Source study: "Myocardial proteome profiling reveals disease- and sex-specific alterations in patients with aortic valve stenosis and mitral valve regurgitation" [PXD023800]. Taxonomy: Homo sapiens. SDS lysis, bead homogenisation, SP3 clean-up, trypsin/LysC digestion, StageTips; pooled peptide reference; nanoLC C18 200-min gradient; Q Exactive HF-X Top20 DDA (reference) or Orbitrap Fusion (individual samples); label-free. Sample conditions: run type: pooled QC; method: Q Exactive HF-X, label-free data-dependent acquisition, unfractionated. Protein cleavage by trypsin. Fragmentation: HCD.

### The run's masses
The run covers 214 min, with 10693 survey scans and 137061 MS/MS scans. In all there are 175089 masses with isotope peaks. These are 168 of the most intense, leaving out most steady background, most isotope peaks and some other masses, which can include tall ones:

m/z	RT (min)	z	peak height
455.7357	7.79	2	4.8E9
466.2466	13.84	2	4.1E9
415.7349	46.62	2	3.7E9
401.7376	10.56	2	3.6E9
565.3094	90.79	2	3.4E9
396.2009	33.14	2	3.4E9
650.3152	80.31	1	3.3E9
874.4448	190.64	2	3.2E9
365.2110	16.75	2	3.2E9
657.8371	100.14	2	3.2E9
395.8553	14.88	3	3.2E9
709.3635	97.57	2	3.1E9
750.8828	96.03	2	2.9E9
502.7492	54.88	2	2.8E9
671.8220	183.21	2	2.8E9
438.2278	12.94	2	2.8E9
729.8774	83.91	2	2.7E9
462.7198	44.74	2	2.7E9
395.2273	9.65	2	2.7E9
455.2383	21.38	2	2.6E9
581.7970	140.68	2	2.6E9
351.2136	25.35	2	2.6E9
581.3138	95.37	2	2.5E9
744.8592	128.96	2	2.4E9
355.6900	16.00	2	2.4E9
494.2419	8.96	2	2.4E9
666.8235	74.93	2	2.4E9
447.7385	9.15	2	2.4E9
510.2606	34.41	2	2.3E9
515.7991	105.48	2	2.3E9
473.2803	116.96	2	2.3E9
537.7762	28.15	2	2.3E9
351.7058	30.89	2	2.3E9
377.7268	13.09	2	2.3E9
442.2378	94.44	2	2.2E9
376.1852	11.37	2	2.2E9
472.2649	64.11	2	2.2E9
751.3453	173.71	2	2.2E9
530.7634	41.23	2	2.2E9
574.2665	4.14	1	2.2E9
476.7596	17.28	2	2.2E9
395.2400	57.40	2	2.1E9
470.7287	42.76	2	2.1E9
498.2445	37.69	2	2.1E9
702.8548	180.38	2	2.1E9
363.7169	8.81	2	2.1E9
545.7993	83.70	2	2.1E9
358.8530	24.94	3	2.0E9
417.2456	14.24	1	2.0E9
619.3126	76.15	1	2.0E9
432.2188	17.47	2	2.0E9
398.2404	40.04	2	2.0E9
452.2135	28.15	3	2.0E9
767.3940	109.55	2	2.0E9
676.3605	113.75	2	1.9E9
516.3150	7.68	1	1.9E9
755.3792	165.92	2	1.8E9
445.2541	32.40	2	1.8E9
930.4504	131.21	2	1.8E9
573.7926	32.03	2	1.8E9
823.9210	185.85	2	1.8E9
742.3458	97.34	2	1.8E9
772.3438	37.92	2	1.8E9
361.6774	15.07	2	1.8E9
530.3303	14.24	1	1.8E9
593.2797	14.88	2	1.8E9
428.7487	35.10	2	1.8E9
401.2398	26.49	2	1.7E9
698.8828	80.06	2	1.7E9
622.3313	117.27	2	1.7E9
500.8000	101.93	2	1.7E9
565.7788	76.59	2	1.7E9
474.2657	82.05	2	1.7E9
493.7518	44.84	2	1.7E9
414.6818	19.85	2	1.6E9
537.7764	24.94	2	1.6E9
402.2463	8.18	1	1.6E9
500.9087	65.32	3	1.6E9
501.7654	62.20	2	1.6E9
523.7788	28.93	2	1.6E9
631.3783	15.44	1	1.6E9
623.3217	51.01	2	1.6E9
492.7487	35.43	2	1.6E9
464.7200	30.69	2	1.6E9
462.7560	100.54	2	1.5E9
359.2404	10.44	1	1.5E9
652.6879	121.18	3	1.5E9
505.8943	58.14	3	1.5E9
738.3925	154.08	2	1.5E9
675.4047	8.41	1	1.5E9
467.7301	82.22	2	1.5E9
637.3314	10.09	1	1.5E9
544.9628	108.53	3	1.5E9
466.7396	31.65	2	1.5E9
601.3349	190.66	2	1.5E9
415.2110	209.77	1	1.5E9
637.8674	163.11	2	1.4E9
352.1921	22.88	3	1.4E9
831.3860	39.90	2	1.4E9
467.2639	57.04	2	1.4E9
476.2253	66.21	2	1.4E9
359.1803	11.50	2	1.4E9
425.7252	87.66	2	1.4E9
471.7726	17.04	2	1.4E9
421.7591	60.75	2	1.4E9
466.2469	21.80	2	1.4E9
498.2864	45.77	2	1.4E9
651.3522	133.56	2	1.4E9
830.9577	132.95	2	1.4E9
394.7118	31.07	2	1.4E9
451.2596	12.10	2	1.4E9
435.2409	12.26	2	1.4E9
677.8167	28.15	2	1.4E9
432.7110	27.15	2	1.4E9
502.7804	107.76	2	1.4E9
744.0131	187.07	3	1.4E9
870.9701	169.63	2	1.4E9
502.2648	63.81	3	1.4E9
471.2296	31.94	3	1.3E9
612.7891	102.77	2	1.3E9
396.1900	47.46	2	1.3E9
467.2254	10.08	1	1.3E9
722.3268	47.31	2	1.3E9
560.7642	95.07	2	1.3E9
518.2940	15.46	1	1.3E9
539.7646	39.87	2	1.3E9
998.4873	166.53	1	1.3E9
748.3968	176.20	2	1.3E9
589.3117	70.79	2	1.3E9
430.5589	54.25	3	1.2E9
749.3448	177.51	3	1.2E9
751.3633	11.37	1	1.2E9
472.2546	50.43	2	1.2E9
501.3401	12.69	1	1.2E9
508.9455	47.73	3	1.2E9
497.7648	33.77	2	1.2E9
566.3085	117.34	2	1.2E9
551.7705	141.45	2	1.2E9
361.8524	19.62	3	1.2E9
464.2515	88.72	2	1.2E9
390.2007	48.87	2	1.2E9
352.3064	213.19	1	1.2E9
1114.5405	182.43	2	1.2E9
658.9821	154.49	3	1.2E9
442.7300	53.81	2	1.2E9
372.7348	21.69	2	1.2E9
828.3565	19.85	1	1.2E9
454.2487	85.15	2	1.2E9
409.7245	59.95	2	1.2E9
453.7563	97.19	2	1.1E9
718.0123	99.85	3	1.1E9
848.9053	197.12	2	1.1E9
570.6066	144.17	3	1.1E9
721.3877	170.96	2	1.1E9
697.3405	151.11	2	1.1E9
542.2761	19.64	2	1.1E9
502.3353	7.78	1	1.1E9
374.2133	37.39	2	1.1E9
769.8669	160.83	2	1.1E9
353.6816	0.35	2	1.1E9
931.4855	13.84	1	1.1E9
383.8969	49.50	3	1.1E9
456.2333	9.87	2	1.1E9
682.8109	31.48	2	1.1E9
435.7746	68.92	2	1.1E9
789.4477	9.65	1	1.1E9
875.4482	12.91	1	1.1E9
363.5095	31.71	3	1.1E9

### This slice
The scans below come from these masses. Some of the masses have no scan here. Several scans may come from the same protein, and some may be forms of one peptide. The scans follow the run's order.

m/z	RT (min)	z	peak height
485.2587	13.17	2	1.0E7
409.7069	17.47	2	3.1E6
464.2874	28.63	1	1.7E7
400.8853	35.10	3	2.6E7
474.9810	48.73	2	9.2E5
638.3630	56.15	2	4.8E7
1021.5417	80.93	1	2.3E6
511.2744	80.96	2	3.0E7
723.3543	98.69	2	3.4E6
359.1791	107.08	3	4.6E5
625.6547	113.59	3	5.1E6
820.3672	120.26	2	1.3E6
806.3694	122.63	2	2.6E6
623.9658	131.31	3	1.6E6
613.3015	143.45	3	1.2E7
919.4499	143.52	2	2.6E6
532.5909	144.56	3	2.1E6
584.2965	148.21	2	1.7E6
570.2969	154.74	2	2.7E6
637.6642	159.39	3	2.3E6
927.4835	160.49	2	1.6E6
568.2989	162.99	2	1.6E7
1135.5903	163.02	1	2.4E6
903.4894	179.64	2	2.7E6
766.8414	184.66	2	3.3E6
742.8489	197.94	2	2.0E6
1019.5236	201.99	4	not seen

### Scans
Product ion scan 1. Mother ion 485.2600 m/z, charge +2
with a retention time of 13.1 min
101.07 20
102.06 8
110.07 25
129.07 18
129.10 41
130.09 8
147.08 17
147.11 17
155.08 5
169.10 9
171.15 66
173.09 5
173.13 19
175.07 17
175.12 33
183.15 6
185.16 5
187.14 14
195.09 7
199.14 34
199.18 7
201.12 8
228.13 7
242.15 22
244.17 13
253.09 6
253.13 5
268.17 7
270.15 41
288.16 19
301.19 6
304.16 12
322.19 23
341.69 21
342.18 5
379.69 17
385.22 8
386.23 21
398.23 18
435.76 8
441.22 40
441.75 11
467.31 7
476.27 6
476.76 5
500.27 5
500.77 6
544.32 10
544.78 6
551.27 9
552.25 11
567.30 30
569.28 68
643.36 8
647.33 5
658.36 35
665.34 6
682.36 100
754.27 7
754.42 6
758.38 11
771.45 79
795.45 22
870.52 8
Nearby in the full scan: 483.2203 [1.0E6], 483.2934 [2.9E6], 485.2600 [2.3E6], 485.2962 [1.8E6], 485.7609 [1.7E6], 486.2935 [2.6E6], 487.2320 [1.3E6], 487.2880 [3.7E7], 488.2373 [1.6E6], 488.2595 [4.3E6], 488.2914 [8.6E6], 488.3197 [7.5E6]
Putative peptide: SSILQHER (prob. 90%)
Peak identities: {"101.07": "imm. Q", "102.06": "imm. E", "110.07": "imm. H", "147.08": "a2+", "173.13": "internal SI-CO", "175.07": "b2+", "175.12": "y1+", "201.12": "internal SI", "242.15": "internal LQ", "270.15": "b3-H2O+", "288.16": "b3+", "304.16": "y2+", "341.69": "y5++", "398.23": "y6++", "441.22": "y3+", "441.75": "y7++", "551.27": "y4-H2O+", "552.25": "y4-NH3+", "569.28": "y4+", "665.34": "y5-NH3+", "682.36": "y5+", "795.45": "y6+"}

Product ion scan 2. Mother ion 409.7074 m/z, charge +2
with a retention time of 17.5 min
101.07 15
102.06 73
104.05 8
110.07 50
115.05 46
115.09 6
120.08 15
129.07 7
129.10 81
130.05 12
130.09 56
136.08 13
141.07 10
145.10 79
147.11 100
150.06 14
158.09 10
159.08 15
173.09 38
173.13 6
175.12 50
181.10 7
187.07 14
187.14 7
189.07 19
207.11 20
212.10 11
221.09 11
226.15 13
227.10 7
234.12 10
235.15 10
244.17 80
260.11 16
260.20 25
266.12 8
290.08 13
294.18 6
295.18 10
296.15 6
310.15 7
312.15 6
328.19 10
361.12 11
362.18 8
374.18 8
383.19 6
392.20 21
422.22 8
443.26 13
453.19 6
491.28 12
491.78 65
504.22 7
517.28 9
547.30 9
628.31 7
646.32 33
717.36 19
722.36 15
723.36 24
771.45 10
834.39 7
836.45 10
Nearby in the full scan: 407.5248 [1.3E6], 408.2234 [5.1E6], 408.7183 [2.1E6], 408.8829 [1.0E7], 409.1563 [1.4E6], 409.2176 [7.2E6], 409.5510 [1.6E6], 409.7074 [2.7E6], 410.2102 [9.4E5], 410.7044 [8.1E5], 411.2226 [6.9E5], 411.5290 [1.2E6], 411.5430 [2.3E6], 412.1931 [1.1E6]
Putative peptide: TAEC[+57.0215]IPK (prob. 99%)
Peak identities: {"102.06": "imm. E", "129.10": "y1-H2O+", "130.09": "y1-NH3+", "145.10": "a2+", "147.11": "y1+", "173.09": "b2+", "226.15": "y2-H2O+", "244.17": "y2+", "361.12": "internal AEC[+57.0215]", "517.28": "y4+", "628.31": "y5-H2O+", "646.32": "y5+", "717.36": "y6+"}

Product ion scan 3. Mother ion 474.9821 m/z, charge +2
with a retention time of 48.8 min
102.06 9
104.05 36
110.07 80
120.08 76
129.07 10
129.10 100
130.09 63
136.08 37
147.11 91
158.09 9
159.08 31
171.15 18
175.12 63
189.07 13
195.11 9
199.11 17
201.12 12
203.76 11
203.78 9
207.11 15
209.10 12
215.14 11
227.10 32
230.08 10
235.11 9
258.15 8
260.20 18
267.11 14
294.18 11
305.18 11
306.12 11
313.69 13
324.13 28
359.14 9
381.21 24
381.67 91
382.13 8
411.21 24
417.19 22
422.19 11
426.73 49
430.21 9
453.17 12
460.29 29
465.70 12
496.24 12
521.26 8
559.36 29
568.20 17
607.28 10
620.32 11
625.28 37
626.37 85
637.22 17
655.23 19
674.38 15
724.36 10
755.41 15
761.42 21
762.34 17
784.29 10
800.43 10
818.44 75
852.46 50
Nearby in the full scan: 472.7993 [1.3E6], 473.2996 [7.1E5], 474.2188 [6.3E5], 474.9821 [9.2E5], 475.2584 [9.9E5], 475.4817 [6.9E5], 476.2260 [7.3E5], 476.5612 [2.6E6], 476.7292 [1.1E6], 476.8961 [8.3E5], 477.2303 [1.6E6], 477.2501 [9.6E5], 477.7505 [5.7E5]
Putative peptide: no reliable match

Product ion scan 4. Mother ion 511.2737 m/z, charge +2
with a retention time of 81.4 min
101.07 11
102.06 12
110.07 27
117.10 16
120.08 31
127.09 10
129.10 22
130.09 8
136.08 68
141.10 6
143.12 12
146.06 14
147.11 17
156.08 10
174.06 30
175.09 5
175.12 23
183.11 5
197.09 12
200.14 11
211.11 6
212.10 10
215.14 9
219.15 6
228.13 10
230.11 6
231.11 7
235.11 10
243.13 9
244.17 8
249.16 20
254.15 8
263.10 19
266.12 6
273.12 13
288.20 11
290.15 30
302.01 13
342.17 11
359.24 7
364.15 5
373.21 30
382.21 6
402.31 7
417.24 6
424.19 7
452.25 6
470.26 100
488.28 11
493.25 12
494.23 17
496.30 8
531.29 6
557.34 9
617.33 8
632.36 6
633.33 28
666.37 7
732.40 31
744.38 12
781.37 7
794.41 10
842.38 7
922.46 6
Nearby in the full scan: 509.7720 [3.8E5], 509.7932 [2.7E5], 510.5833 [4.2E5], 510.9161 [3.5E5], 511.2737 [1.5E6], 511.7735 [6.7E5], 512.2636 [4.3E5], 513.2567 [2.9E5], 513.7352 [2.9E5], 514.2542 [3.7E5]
Putative peptide: VW[+3.9949]VYPPEK (prob. 90%)
Peak identities: {"102.06": "imm. E", "129.10": "y1-H2O+", "130.09": "y1-NH3+", "136.08": "imm. Y", "147.11": "y1+", "290.15": "b2+", "373.21": "y3+", "452.25": "y4-H2O+", "470.26": "y4+", "633.33": "y5+", "732.40": "y6+", "922.46": "y7+"}

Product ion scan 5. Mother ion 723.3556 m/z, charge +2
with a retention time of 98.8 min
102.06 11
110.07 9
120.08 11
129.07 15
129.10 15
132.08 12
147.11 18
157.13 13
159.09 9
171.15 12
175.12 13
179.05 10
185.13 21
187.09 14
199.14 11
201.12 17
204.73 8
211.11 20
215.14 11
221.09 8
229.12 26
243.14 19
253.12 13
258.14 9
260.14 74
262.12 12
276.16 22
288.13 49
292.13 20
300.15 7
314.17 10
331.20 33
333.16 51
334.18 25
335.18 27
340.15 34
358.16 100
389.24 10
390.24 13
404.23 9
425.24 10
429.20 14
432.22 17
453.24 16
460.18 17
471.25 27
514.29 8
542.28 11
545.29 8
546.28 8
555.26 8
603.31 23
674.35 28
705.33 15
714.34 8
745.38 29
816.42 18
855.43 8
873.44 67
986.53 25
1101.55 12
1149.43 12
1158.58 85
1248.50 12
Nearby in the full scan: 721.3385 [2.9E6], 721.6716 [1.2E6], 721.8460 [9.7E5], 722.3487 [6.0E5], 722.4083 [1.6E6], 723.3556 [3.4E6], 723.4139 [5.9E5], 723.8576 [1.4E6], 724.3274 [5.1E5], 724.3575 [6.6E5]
Putative peptide: TWGDLGAAAGGGTPSK (prob. 99%)
Peak identities: {"129.07": "internal GA", "129.10": "y1-H2O+", "147.11": "y1+", "159.09": "imm. W", "201.12": "internal DL-CO", "229.12": "internal DL", "260.14": "a2+", "288.13": "b2+", "314.17": "y3-NH3+", "331.20": "y3+", "460.18": "b4+", "542.28": "y13-H2O++", "546.28": "y6+", "555.26": "b5-H2O+", "603.31": "y7+", "674.35": "y8+", "714.34": "precursor-H2O++", "745.38": "y9+", "816.42": "y10+", "855.43": "y11-H2O+", "873.44": "y11+", "986.53": "y12+", "1101.55": "y13+", "1158.58": "y14+"}

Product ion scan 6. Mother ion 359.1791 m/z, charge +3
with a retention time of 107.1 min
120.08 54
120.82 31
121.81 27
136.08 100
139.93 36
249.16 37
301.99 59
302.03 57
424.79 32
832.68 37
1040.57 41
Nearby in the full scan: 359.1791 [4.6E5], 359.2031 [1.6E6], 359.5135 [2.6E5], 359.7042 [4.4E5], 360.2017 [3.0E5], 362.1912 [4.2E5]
Putative peptide: QAAELC[+57.0215]VER (prob. 60%) or something unlisted (prob. 40%)
Peak identities: no assignments

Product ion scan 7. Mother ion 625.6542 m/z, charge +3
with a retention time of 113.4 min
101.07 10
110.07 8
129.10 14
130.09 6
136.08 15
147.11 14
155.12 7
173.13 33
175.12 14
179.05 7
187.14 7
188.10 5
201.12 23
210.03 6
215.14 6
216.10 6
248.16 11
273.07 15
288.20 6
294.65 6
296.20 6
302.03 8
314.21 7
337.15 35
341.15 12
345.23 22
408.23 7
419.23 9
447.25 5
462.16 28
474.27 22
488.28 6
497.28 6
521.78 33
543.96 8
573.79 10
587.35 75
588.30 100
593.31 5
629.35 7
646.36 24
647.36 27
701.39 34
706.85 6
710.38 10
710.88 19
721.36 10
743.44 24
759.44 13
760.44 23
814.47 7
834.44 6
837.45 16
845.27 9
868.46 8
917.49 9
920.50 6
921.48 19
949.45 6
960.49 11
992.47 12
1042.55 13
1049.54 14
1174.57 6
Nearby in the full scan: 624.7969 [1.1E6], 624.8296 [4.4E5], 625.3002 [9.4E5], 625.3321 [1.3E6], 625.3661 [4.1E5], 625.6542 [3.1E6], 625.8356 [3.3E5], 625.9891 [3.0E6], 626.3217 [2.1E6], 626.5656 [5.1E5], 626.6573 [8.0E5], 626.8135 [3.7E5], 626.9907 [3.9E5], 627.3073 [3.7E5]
Putative peptide: unknown

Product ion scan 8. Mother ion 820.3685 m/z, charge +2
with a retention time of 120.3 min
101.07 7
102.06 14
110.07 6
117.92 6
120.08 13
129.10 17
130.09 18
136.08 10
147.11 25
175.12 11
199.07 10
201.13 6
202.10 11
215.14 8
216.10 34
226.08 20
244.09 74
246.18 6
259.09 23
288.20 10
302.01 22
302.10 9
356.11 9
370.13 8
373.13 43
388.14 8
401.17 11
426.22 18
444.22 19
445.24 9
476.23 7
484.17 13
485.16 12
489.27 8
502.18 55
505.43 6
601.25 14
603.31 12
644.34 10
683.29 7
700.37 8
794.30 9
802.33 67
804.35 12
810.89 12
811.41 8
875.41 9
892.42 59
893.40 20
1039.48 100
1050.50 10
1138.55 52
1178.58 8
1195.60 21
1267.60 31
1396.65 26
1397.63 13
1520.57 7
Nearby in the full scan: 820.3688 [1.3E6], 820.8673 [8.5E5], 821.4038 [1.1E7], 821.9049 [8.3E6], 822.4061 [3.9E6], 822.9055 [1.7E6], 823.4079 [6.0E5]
Putative peptide: NEEEVFAW[+31.9898]NNEVK (prob. 90%)
Peak identities: {"102.06": "imm. E", "120.08": "imm. F", "129.10": "y1-H2O+", "130.09": "y1-NH3+", "147.11": "y1+", "216.10": "a2+", "226.08": "b2-H2O+", "244.09": "b2+", "246.18": "y2+", "259.09": "internal EE", "356.11": "b3-NH3+", "373.13": "b3+", "388.14": "internal EEE", "484.17": "b4-H2O+", "485.16": "b4-NH3+", "489.27": "y4+", "502.18": "b4+", "601.25": "b5+", "603.31": "y5+", "802.33": "b7-NH3+", "804.35": "y6-NH3+", "892.42": "y7+", "1039.48": "y8+", "1138.55": "y9+", "1267.60": "y10+", "1396.65": "y11+"}

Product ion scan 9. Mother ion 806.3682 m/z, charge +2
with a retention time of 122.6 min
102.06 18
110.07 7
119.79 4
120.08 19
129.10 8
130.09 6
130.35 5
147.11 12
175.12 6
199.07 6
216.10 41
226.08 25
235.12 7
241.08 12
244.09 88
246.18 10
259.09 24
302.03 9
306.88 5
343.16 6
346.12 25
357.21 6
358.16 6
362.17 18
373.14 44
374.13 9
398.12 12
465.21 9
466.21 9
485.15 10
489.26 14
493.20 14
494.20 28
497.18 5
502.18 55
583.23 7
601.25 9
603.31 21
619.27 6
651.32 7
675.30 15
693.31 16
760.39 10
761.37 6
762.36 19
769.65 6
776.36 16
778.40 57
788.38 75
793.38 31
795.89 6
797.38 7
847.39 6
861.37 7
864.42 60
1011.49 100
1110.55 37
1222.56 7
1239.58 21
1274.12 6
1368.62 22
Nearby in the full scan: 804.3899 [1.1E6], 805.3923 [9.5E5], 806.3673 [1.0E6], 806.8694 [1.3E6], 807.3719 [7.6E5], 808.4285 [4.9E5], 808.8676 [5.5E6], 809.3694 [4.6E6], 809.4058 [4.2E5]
Relative to scan 8, the neutral mass is about 28.00 Da lighter. The peaks in common include that scan's b2+, b3+, b4+, b5+, y1+, y2+, y4+ and y5+. Shifted by that mass: scan 8's y7+ to 864.42, y8+ to 1011.49, y9+ to 1110.55.
Putative peptide: NEEEVFAW[+3.9949]NNEVK (prob. 90%)
Peak identities: {"102.06": "imm. E", "120.08": "imm. F", "129.10": "y1-H2O+", "130.09": "y1-NH3+", "147.11": "y1+", "216.10": "a2+", "226.08": "b2-H2O+", "241.08": "internal EE-H2O", "244.09": "b2+", "246.18": "y2+", "259.09": "internal EE", "343.16": "internal NEV", "357.21": "y3-H2O+", "358.16": "internal EEV", "373.14": "b3+", "485.15": "b4-NH3+", "489.26": "y4+", "502.18": "b4+", "583.23": "b5-H2O+", "601.25": "b5+", "603.31": "y5+", "776.36": "y6-NH3+", "793.38": "y6+", "847.39": "y7-NH3+", "864.42": "y7+", "1011.49": "y8+", "1110.55": "y9+", "1222.56": "y10-NH3+"}

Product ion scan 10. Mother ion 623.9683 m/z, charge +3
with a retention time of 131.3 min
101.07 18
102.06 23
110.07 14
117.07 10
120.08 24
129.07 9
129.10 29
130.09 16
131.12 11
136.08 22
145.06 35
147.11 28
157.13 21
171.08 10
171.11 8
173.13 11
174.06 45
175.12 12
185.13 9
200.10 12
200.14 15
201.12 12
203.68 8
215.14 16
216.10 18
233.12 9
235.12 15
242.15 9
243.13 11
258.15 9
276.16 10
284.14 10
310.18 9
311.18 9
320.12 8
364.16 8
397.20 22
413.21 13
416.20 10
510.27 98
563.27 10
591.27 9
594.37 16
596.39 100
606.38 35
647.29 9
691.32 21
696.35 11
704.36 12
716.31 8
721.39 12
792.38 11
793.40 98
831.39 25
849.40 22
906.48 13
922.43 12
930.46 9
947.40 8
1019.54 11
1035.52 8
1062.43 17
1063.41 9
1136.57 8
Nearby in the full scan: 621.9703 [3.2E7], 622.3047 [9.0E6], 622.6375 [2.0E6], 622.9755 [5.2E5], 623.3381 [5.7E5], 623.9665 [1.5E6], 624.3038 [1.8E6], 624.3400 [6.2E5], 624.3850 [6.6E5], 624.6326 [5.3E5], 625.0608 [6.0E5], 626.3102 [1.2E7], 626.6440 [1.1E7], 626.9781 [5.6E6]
Putative peptide: SGAQATW[+31.9898]TELPWPHEK (prob. 85%) or something unlisted (prob. 15%)
Peak identities: {"101.07": "imm. Q", "102.06": "imm. E", "110.07": "imm. H", "117.07": "a2+", "129.10": "y1-H2O+", "130.09": "y1-NH3+", "145.06": "b2+", "147.11": "y1+", "216.10": "b3+", "258.15": "y2-H2O+", "276.16": "y2+", "364.16": "internal PHE", "397.20": "y6++", "413.21": "y3+", "510.27": "y4+", "647.29": "internal PWPHE", "696.35": "y5+", "793.40": "y6+", "906.48": "y7+", "1136.57": "y9+"}

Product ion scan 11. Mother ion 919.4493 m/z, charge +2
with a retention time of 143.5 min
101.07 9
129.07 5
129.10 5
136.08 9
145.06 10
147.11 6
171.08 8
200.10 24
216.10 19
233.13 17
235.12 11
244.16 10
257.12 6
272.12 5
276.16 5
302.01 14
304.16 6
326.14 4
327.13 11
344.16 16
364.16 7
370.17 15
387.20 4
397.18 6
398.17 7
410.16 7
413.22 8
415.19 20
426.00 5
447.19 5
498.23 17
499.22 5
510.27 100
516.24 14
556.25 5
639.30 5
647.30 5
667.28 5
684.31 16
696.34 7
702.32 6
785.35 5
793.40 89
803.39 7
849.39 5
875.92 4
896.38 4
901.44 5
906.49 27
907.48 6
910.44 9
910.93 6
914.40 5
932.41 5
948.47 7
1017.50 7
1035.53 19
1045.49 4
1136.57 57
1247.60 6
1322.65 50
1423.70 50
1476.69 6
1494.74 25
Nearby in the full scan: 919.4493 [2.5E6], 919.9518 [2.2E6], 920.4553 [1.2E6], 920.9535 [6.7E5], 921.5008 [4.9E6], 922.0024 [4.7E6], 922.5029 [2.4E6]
Compared with scan 10, this peptide measures about 32.00 Da lighter. Shared peaks include scan 10's y1+, y2+, y3+, y4+, y5+, y6+, y7+ and y9+.
Putative peptide: SGAQATWTELPWPHEK (prob. 99%)
Peak identities: {"101.07": "imm. Q", "129.07": "internal GA", "129.10": "y1-H2O+", "145.06": "b2+", "147.11": "y1+", "200.10": "internal AQ", "216.10": "b3+", "235.12": "internal PH", "257.12": "internal GAQ", "276.16": "y2+", "326.14": "b4-H2O+", "327.13": "b4-NH3+", "344.16": "b4+", "364.16": "internal PHE", "397.18": "b5-H2O+", "398.17": "b5-NH3+", "413.22": "y3+", "415.19": "b5+", "498.23": "b6-H2O+", "499.22": "b6-NH3+", "510.27": "y4+", "516.24": "b6+", "647.30": "internal PWPHE", "684.31": "b7-H2O+", "696.34": "y5+", "702.32": "b7+", "785.35": "b8-H2O+", "793.40": "y6+", "803.39": "y13-NH3++", "875.92": "y15++", "906.49": "y7+", "910.44": "precursor-H2O++", "910.93": "precursor-NH3++", "914.40": "b9-H2O+", "932.41": "b9+", "1017.50": "y8-H2O+", "1035.53": "y8+", "1045.49": "b10+", "1136.57": "y9+", "1322.65": "y10+", "1423.70": "y11+", "1494.74": "y12+"}

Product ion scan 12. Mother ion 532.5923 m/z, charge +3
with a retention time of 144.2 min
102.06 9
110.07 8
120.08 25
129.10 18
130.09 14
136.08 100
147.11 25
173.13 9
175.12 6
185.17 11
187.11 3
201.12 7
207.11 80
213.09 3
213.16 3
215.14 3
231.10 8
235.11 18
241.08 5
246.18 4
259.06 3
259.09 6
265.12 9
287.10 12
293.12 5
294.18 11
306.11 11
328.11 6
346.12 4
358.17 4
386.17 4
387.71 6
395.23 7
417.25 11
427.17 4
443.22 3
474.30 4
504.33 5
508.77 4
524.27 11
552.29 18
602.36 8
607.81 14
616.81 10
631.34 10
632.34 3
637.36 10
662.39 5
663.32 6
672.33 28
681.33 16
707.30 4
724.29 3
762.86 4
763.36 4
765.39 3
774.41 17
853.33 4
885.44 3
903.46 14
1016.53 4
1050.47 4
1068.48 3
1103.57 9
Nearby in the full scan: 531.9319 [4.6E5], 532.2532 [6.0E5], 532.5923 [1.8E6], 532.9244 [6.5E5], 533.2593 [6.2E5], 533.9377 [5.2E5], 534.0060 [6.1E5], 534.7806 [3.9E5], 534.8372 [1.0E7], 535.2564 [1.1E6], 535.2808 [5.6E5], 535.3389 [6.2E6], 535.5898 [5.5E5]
Putative peptide: unknown

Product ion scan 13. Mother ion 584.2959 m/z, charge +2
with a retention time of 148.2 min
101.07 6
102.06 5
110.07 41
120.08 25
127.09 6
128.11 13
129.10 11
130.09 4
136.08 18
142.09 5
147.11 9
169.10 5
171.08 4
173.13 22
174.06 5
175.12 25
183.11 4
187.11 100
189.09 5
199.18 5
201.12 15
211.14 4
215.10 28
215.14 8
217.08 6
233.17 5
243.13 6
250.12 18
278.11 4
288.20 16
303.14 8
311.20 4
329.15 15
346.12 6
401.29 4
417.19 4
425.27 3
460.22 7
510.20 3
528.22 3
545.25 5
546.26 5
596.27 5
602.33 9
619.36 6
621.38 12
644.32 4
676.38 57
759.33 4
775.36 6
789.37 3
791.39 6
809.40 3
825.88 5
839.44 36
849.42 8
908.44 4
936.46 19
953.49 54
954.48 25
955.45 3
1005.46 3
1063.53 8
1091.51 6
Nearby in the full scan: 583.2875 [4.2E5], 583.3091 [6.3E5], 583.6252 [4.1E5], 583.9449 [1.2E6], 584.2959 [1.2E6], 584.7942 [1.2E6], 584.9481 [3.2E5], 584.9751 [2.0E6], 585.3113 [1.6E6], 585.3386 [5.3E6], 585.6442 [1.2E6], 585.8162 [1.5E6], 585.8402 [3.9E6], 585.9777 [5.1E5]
Putative peptide: DVNYGW[+31.9898]IIR (prob. 90%)
Peak identities: {"136.08": "imm. Y", "175.12": "y1+", "187.11": "a2+", "215.10": "b2+", "250.12": "internal NY-CO", "278.11": "internal NY", "288.20": "y2+", "329.15": "b3+", "401.29": "y3+", "602.33": "y4-NH3+", "619.36": "y4+", "676.38": "y5+", "839.44": "y6+", "936.46": "y7-NH3+", "953.49": "y7+"}

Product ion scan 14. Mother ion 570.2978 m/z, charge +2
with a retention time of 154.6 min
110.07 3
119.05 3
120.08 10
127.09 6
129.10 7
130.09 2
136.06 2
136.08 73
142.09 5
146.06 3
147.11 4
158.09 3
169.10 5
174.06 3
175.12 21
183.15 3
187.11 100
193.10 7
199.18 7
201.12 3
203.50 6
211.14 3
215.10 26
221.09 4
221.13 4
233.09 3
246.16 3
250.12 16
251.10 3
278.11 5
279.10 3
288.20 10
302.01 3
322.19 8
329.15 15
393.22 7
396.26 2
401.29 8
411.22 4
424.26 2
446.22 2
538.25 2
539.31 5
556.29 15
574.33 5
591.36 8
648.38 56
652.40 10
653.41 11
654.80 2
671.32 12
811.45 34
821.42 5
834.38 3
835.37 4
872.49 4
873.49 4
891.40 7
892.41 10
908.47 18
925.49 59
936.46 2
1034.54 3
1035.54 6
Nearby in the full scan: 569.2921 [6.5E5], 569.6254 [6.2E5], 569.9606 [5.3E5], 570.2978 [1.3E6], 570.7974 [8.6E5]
Against scan 13, this peptide measures about 28.00 Da lighter. Recurring here: that scan's b2+, b3+, y1+, y2+ and y3+. Moved by the same mass: scan 13's y4+ to 591.36, y5+ to 648.38, y6+ to 811.45, y7+ to 925.49.
Putative peptide: DVNYGW[+3.9949]IIR (prob. 90%)
Peak identities: {"136.08": "imm. Y", "158.09": "y1-NH3+", "175.12": "y1+", "187.11": "a2+", "193.10": "internal YG-CO", "215.10": "b2+", "221.09": "internal YG", "250.12": "internal NY-CO", "278.11": "internal NY", "288.20": "y2+", "329.15": "b3+", "401.29": "y3+", "574.33": "y4-NH3+", "591.36": "y4+", "648.38": "y5+", "811.45": "y6+", "834.38": "b7-H2O+", "835.37": "b7-NH3+", "908.47": "y7-NH3+", "925.49": "y7+"}

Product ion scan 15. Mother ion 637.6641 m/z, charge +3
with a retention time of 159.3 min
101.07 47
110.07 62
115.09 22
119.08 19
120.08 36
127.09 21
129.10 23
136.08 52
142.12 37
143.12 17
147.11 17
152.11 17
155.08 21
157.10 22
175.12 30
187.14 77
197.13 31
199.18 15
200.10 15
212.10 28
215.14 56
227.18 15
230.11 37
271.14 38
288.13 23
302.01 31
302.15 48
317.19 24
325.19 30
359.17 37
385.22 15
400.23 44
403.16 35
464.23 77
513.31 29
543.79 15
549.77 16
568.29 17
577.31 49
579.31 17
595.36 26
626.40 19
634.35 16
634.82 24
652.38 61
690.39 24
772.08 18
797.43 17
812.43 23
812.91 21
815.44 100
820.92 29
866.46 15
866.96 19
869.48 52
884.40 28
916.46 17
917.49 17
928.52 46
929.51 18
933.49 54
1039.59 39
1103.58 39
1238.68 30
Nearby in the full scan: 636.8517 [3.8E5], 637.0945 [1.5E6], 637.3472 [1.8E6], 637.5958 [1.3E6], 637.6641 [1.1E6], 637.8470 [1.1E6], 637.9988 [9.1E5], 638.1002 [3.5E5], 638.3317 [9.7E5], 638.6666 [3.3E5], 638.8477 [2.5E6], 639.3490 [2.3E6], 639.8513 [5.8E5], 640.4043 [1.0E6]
Putative peptide: VGNPW[+3.9949]DPNVLYGPLHTK (prob. 85%) or something unlisted (prob. 15%)
Peak identities: {"110.07": "imm. H", "129.10": "a2+", "136.08": "imm. Y", "147.11": "y1+", "157.10": "b2+", "271.14": "b3+", "385.22": "y3+", "403.16": "internal PW[+3.9949]D", "595.36": "y5+", "652.38": "y6+", "797.43": "y7-H2O+", "815.44": "y7+", "820.92": "y14++", "884.40": "b8+", "928.52": "y8+", "1238.68": "y11+"}

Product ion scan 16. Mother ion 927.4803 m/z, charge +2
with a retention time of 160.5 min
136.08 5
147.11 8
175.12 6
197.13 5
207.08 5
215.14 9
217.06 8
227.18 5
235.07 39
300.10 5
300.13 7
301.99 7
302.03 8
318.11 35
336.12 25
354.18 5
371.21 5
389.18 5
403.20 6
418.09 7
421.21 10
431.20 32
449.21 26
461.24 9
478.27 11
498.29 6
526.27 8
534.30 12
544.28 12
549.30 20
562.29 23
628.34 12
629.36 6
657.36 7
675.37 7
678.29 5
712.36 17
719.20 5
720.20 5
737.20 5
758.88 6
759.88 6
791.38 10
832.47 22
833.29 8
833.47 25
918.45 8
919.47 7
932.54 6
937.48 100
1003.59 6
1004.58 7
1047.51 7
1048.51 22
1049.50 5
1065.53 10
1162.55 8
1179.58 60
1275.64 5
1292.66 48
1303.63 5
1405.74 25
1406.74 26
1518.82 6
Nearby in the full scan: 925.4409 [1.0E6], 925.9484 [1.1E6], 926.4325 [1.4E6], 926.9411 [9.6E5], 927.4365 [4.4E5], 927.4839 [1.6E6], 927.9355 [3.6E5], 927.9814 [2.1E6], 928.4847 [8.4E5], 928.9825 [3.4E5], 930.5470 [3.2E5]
Putative peptide: M[+15.9949]STLLINQPQYAW[+31.9898]LK (prob. 90%)
Peak identities: {"136.08": "imm. Y", "147.11": "y1+", "197.13": "internal TL-H2O", "207.08": "a2+", "215.14": "internal TL", "217.06": "b2-H2O+", "227.18": "internal LL", "235.07": "b2+", "318.11": "b3-H2O+", "336.12": "b3+", "354.18": "internal QPQ", "389.18": "internal PQY", "403.20": "internal AW[+31.9898]L", "421.21": "a4+", "431.20": "b4-H2O+", "449.21": "b4+", "461.24": "y3-NH3+", "478.27": "y3+", "498.29": "b5-CH4SO+", "534.30": "a5+", "544.28": "b5-H2O+", "549.30": "y4+", "562.29": "b5+", "657.36": "b6-H2O+", "675.37": "b6+", "678.29": "internal PQYAW[+31.9898]", "712.36": "y5+", "937.48": "y7+", "1048.51": "y8-NH3+", "1065.53": "y8+", "1162.55": "y9-NH3+", "1179.58": "y9+", "1275.64": "y10-NH3+", "1292.66": "y10+", "1405.74": "y11+", "1406.74": "y11+ iso1", "1518.82": "y12+"}

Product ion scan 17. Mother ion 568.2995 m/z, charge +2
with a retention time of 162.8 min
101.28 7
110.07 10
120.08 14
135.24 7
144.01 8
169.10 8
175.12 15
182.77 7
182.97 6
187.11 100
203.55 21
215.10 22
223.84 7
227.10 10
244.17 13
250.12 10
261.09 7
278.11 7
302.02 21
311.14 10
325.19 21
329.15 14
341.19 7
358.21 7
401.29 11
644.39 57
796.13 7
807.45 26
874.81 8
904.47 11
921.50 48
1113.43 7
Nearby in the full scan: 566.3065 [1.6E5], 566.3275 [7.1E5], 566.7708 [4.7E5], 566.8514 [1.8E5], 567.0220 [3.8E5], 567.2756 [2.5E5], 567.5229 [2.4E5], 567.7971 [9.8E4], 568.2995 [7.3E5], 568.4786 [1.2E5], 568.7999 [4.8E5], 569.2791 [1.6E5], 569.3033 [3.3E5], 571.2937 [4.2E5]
Compared with scan 14, this peptide measures about 4.00 Da lighter. Shared peaks include that scan's b2+, b3+, y1+ and y3+. Shifted by that mass: that scan's y5+ to 644.39, y6+ to 807.45, y7+ to 921.50.
Putative peptide: DVNYGWIIR (prob. 99%)
Peak identities: {"175.12": "y1+", "187.11": "a2+", "215.10": "b2+", "250.12": "internal NY-CO", "278.11": "internal NY", "311.14": "b3-H2O+", "329.15": "b3+", "401.29": "y3+", "644.39": "y5+", "807.45": "y6+", "904.47": "y7-NH3+", "921.50": "y7+"}

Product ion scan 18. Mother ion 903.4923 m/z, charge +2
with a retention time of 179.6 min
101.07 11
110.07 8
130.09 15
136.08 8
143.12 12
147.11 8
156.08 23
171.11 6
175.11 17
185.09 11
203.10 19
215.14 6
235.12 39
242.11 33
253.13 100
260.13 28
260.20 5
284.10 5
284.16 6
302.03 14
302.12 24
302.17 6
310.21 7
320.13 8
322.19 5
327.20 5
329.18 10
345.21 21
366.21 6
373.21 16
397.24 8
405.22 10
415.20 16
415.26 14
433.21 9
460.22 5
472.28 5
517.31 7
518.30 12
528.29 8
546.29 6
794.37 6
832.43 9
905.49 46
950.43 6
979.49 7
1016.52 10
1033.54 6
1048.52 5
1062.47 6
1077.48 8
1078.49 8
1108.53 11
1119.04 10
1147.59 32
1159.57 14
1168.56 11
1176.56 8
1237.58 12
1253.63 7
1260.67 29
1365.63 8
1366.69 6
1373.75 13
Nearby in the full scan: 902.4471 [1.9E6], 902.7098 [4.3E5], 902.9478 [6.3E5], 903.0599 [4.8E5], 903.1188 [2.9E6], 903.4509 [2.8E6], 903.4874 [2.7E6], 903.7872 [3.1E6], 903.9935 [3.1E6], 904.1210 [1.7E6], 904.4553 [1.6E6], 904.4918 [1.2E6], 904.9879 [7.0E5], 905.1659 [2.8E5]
Putative peptide: MSTLLINQPQYAWLK (prob. 90%)
Peak identities: {"101.07": "imm. Q", "130.09": "y1-NH3+", "136.08": "imm. Y", "147.11": "y1+", "260.20": "y2+", "284.16": "internal STL-H2O", "302.12": "b3-H2O+", "302.17": "internal STL", "320.13": "b3+", "405.22": "a4+", "415.20": "b4-H2O+", "415.26": "internal STLL", "433.21": "b4+", "460.22": "internal PQYA", "517.31": "y4+", "518.30": "a5+", "528.29": "b5-H2O+", "546.29": "b5+", "905.49": "y7+", "1016.52": "y8-NH3+", "1033.54": "y8+", "1147.59": "y9+", "1260.67": "y10+", "1373.75": "y11+"}

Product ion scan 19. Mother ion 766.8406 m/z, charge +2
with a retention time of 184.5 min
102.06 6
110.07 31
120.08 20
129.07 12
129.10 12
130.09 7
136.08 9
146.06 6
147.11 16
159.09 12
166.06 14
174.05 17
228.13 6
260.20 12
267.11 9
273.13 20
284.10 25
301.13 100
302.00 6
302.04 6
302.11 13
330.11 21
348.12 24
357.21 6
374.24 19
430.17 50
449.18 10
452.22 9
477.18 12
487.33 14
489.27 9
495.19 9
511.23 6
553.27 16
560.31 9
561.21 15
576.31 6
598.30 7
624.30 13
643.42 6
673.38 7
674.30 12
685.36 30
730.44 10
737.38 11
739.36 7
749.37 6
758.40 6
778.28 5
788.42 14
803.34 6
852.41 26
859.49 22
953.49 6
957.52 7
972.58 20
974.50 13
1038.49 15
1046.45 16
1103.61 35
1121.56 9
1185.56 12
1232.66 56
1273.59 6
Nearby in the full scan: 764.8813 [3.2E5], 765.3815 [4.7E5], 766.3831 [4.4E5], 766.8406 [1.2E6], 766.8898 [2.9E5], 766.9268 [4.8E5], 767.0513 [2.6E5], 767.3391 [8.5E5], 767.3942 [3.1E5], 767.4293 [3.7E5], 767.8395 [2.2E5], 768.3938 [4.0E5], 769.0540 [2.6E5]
Putative peptide: EW[+31.9898]FWDLATGTM[+15.9949]K (prob. 90%)
Peak identities: {"102.06": "a1+", "120.08": "imm. F", "129.10": "y1-H2O+", "130.09": "y1-NH3+", "147.11": "y1+", "159.09": "imm. W", "330.11": "b2-H2O+", "348.12": "b2+", "449.18": "internal FWD", "452.22": "y4+", "477.18": "b3-H2O+", "489.27": "y5-CH4SO+", "495.19": "b3+", "511.23": "y9-NH3++", "553.27": "y5+", "560.31": "y6-CH4SO+", "624.30": "y6+", "673.38": "y7-CH4SO+", "737.38": "y7+", "778.28": "b5-H2O+", "788.42": "y8-CH4SO+", "852.41": "y8+", "974.50": "y9-CH4SO+", "1038.49": "y9+", "1121.56": "y10-CH4SO+", "1185.56": "y10+"}

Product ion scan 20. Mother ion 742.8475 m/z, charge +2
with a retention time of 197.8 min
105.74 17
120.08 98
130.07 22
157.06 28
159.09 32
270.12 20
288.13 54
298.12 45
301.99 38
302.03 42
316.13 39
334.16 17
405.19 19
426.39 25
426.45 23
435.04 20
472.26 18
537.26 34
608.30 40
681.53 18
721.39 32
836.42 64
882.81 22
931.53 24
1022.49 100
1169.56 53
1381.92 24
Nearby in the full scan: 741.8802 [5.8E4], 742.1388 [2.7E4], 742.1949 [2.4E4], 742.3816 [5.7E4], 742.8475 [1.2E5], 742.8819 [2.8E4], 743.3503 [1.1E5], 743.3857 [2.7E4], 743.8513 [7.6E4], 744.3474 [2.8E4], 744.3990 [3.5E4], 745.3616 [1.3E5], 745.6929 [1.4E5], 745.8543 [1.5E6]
Putative peptide: EWFWDLATGTMK (prob. 99%)
Peak identities: {"120.08": "imm. F", "159.09": "imm. W", "288.13": "a2+", "298.12": "b2-H2O+", "316.13": "b2+", "334.16": "internal WF", "537.26": "y5+", "608.30": "y6+", "721.39": "y7+", "836.42": "y8+", "1022.49": "y9+", "1169.56": "y10+"}

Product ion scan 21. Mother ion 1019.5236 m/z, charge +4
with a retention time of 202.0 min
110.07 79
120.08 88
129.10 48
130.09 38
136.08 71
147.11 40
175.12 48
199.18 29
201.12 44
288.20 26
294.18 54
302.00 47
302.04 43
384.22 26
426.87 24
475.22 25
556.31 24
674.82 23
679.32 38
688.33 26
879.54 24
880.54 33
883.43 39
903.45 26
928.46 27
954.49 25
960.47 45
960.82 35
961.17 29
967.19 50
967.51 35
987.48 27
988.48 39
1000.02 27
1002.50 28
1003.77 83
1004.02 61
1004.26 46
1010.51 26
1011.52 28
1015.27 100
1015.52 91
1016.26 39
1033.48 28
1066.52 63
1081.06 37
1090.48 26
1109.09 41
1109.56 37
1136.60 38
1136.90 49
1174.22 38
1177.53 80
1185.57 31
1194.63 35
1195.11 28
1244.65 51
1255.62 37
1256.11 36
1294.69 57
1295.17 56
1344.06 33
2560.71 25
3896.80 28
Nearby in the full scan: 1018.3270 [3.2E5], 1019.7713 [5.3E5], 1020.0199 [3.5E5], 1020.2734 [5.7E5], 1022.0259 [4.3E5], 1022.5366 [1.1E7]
Putative peptide: VMDRP[+15.9949]GNYVEPTIVTGLGHDASIAHTETFAPILYVFK (prob. 30%) or VM[+15.9949]DRPGNYVEPTIVTGLGHDASIAHTETFAPILYVFK (prob. 5%) or something unlisted (prob. 65%)
Positional isomers that this scan does not fully resolve.
Peak identities, assuming the first: {"110.07": "imm. H", "120.08": "imm. F", "129.10": "y1-H2O+", "130.09": "y1-NH3+", "136.08": "imm. Y", "147.11": "y1+", "294.18": "y2+", "475.22": "b8++", "556.31": "y4+", "679.32": "b12-H2O++", "688.33": "b12++", "879.54": "y7+", "1015.27": "precursor-NH3++++", "1015.52": "precursor-NH3++++ iso1", "1109.09": "y20++", "1177.53": "b10+", "1244.65": "y23++", "1255.62": "b24++"}

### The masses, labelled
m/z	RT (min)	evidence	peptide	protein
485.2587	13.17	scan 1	SSILQHER	-
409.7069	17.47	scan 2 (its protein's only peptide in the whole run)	TAEC[+57.0215]IPK	PPP1R1A (rests on one peptide)
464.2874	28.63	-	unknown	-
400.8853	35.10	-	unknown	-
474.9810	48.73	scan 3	unknown	-
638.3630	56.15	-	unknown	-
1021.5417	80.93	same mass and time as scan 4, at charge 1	VW[+3.9949]VYPPEK	HPX
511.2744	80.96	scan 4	VW[+3.9949]VYPPEK	HPX
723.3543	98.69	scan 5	TWGDLGAAAGGGTPSK	PRKAR2B
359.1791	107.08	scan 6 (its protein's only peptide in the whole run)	QAAELC[+57.0215]VER (uncertain)	LIPE, if the peptide is right (rests on one peptide)
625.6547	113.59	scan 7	unknown	-
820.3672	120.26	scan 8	NEEEVFAW[+31.9898]NNEVK	ALDH7A1
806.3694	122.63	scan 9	NEEEVFAW[+3.9949]NNEVK	ALDH7A1
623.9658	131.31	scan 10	SGAQATW[+31.9898]TELPWPHEK	HPX
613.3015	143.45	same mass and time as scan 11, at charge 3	SGAQATWTELPWPHEK	HPX
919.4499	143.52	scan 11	SGAQATWTELPWPHEK	HPX
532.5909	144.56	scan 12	unknown	-
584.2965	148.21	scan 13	DVNYGW[+31.9898]IIR	MT-CYB
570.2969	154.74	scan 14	DVNYGW[+3.9949]IIR	MT-CYB
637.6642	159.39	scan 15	VGNPW[+3.9949]DPNVLYGPLHTK	ALDH7A1
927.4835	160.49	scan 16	M[+15.9949]STLLINQPQYAW[+31.9898]LK	ALDH7A1
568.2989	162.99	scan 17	DVNYGWIIR	MT-CYB
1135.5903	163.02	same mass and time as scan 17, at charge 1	DVNYGWIIR	MT-CYB
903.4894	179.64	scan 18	MSTLLINQPQYAWLK	ALDH7A1
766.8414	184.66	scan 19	EW[+31.9898]FWDLATGTM[+15.9949]K	HPX
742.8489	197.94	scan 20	EWFWDLATGTMK	HPX
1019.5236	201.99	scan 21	VMDRP[+15.9949]GNYVEPTIVTGLGHDASIAHTETFAPILYVFK (only a guess)	ALDH7A1, if the peptide is right

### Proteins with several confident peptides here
- Scans 4, 10, 11, 19 and 20: 3 peptides of Hemopexin (HPX, P02790). These scans cover residues 116-123, 167-178 and 387-402 of its 462 residues.
- Scans 8, 9, 15, 16 and 18: 3 peptides of Alpha-aminoadipic semialdehyde dehydrogenase (ALDH7A1, P49419). These scans cover residues 29-43, 359-375 and 440-452 of its 539 residues. Scan 21 may belong here too.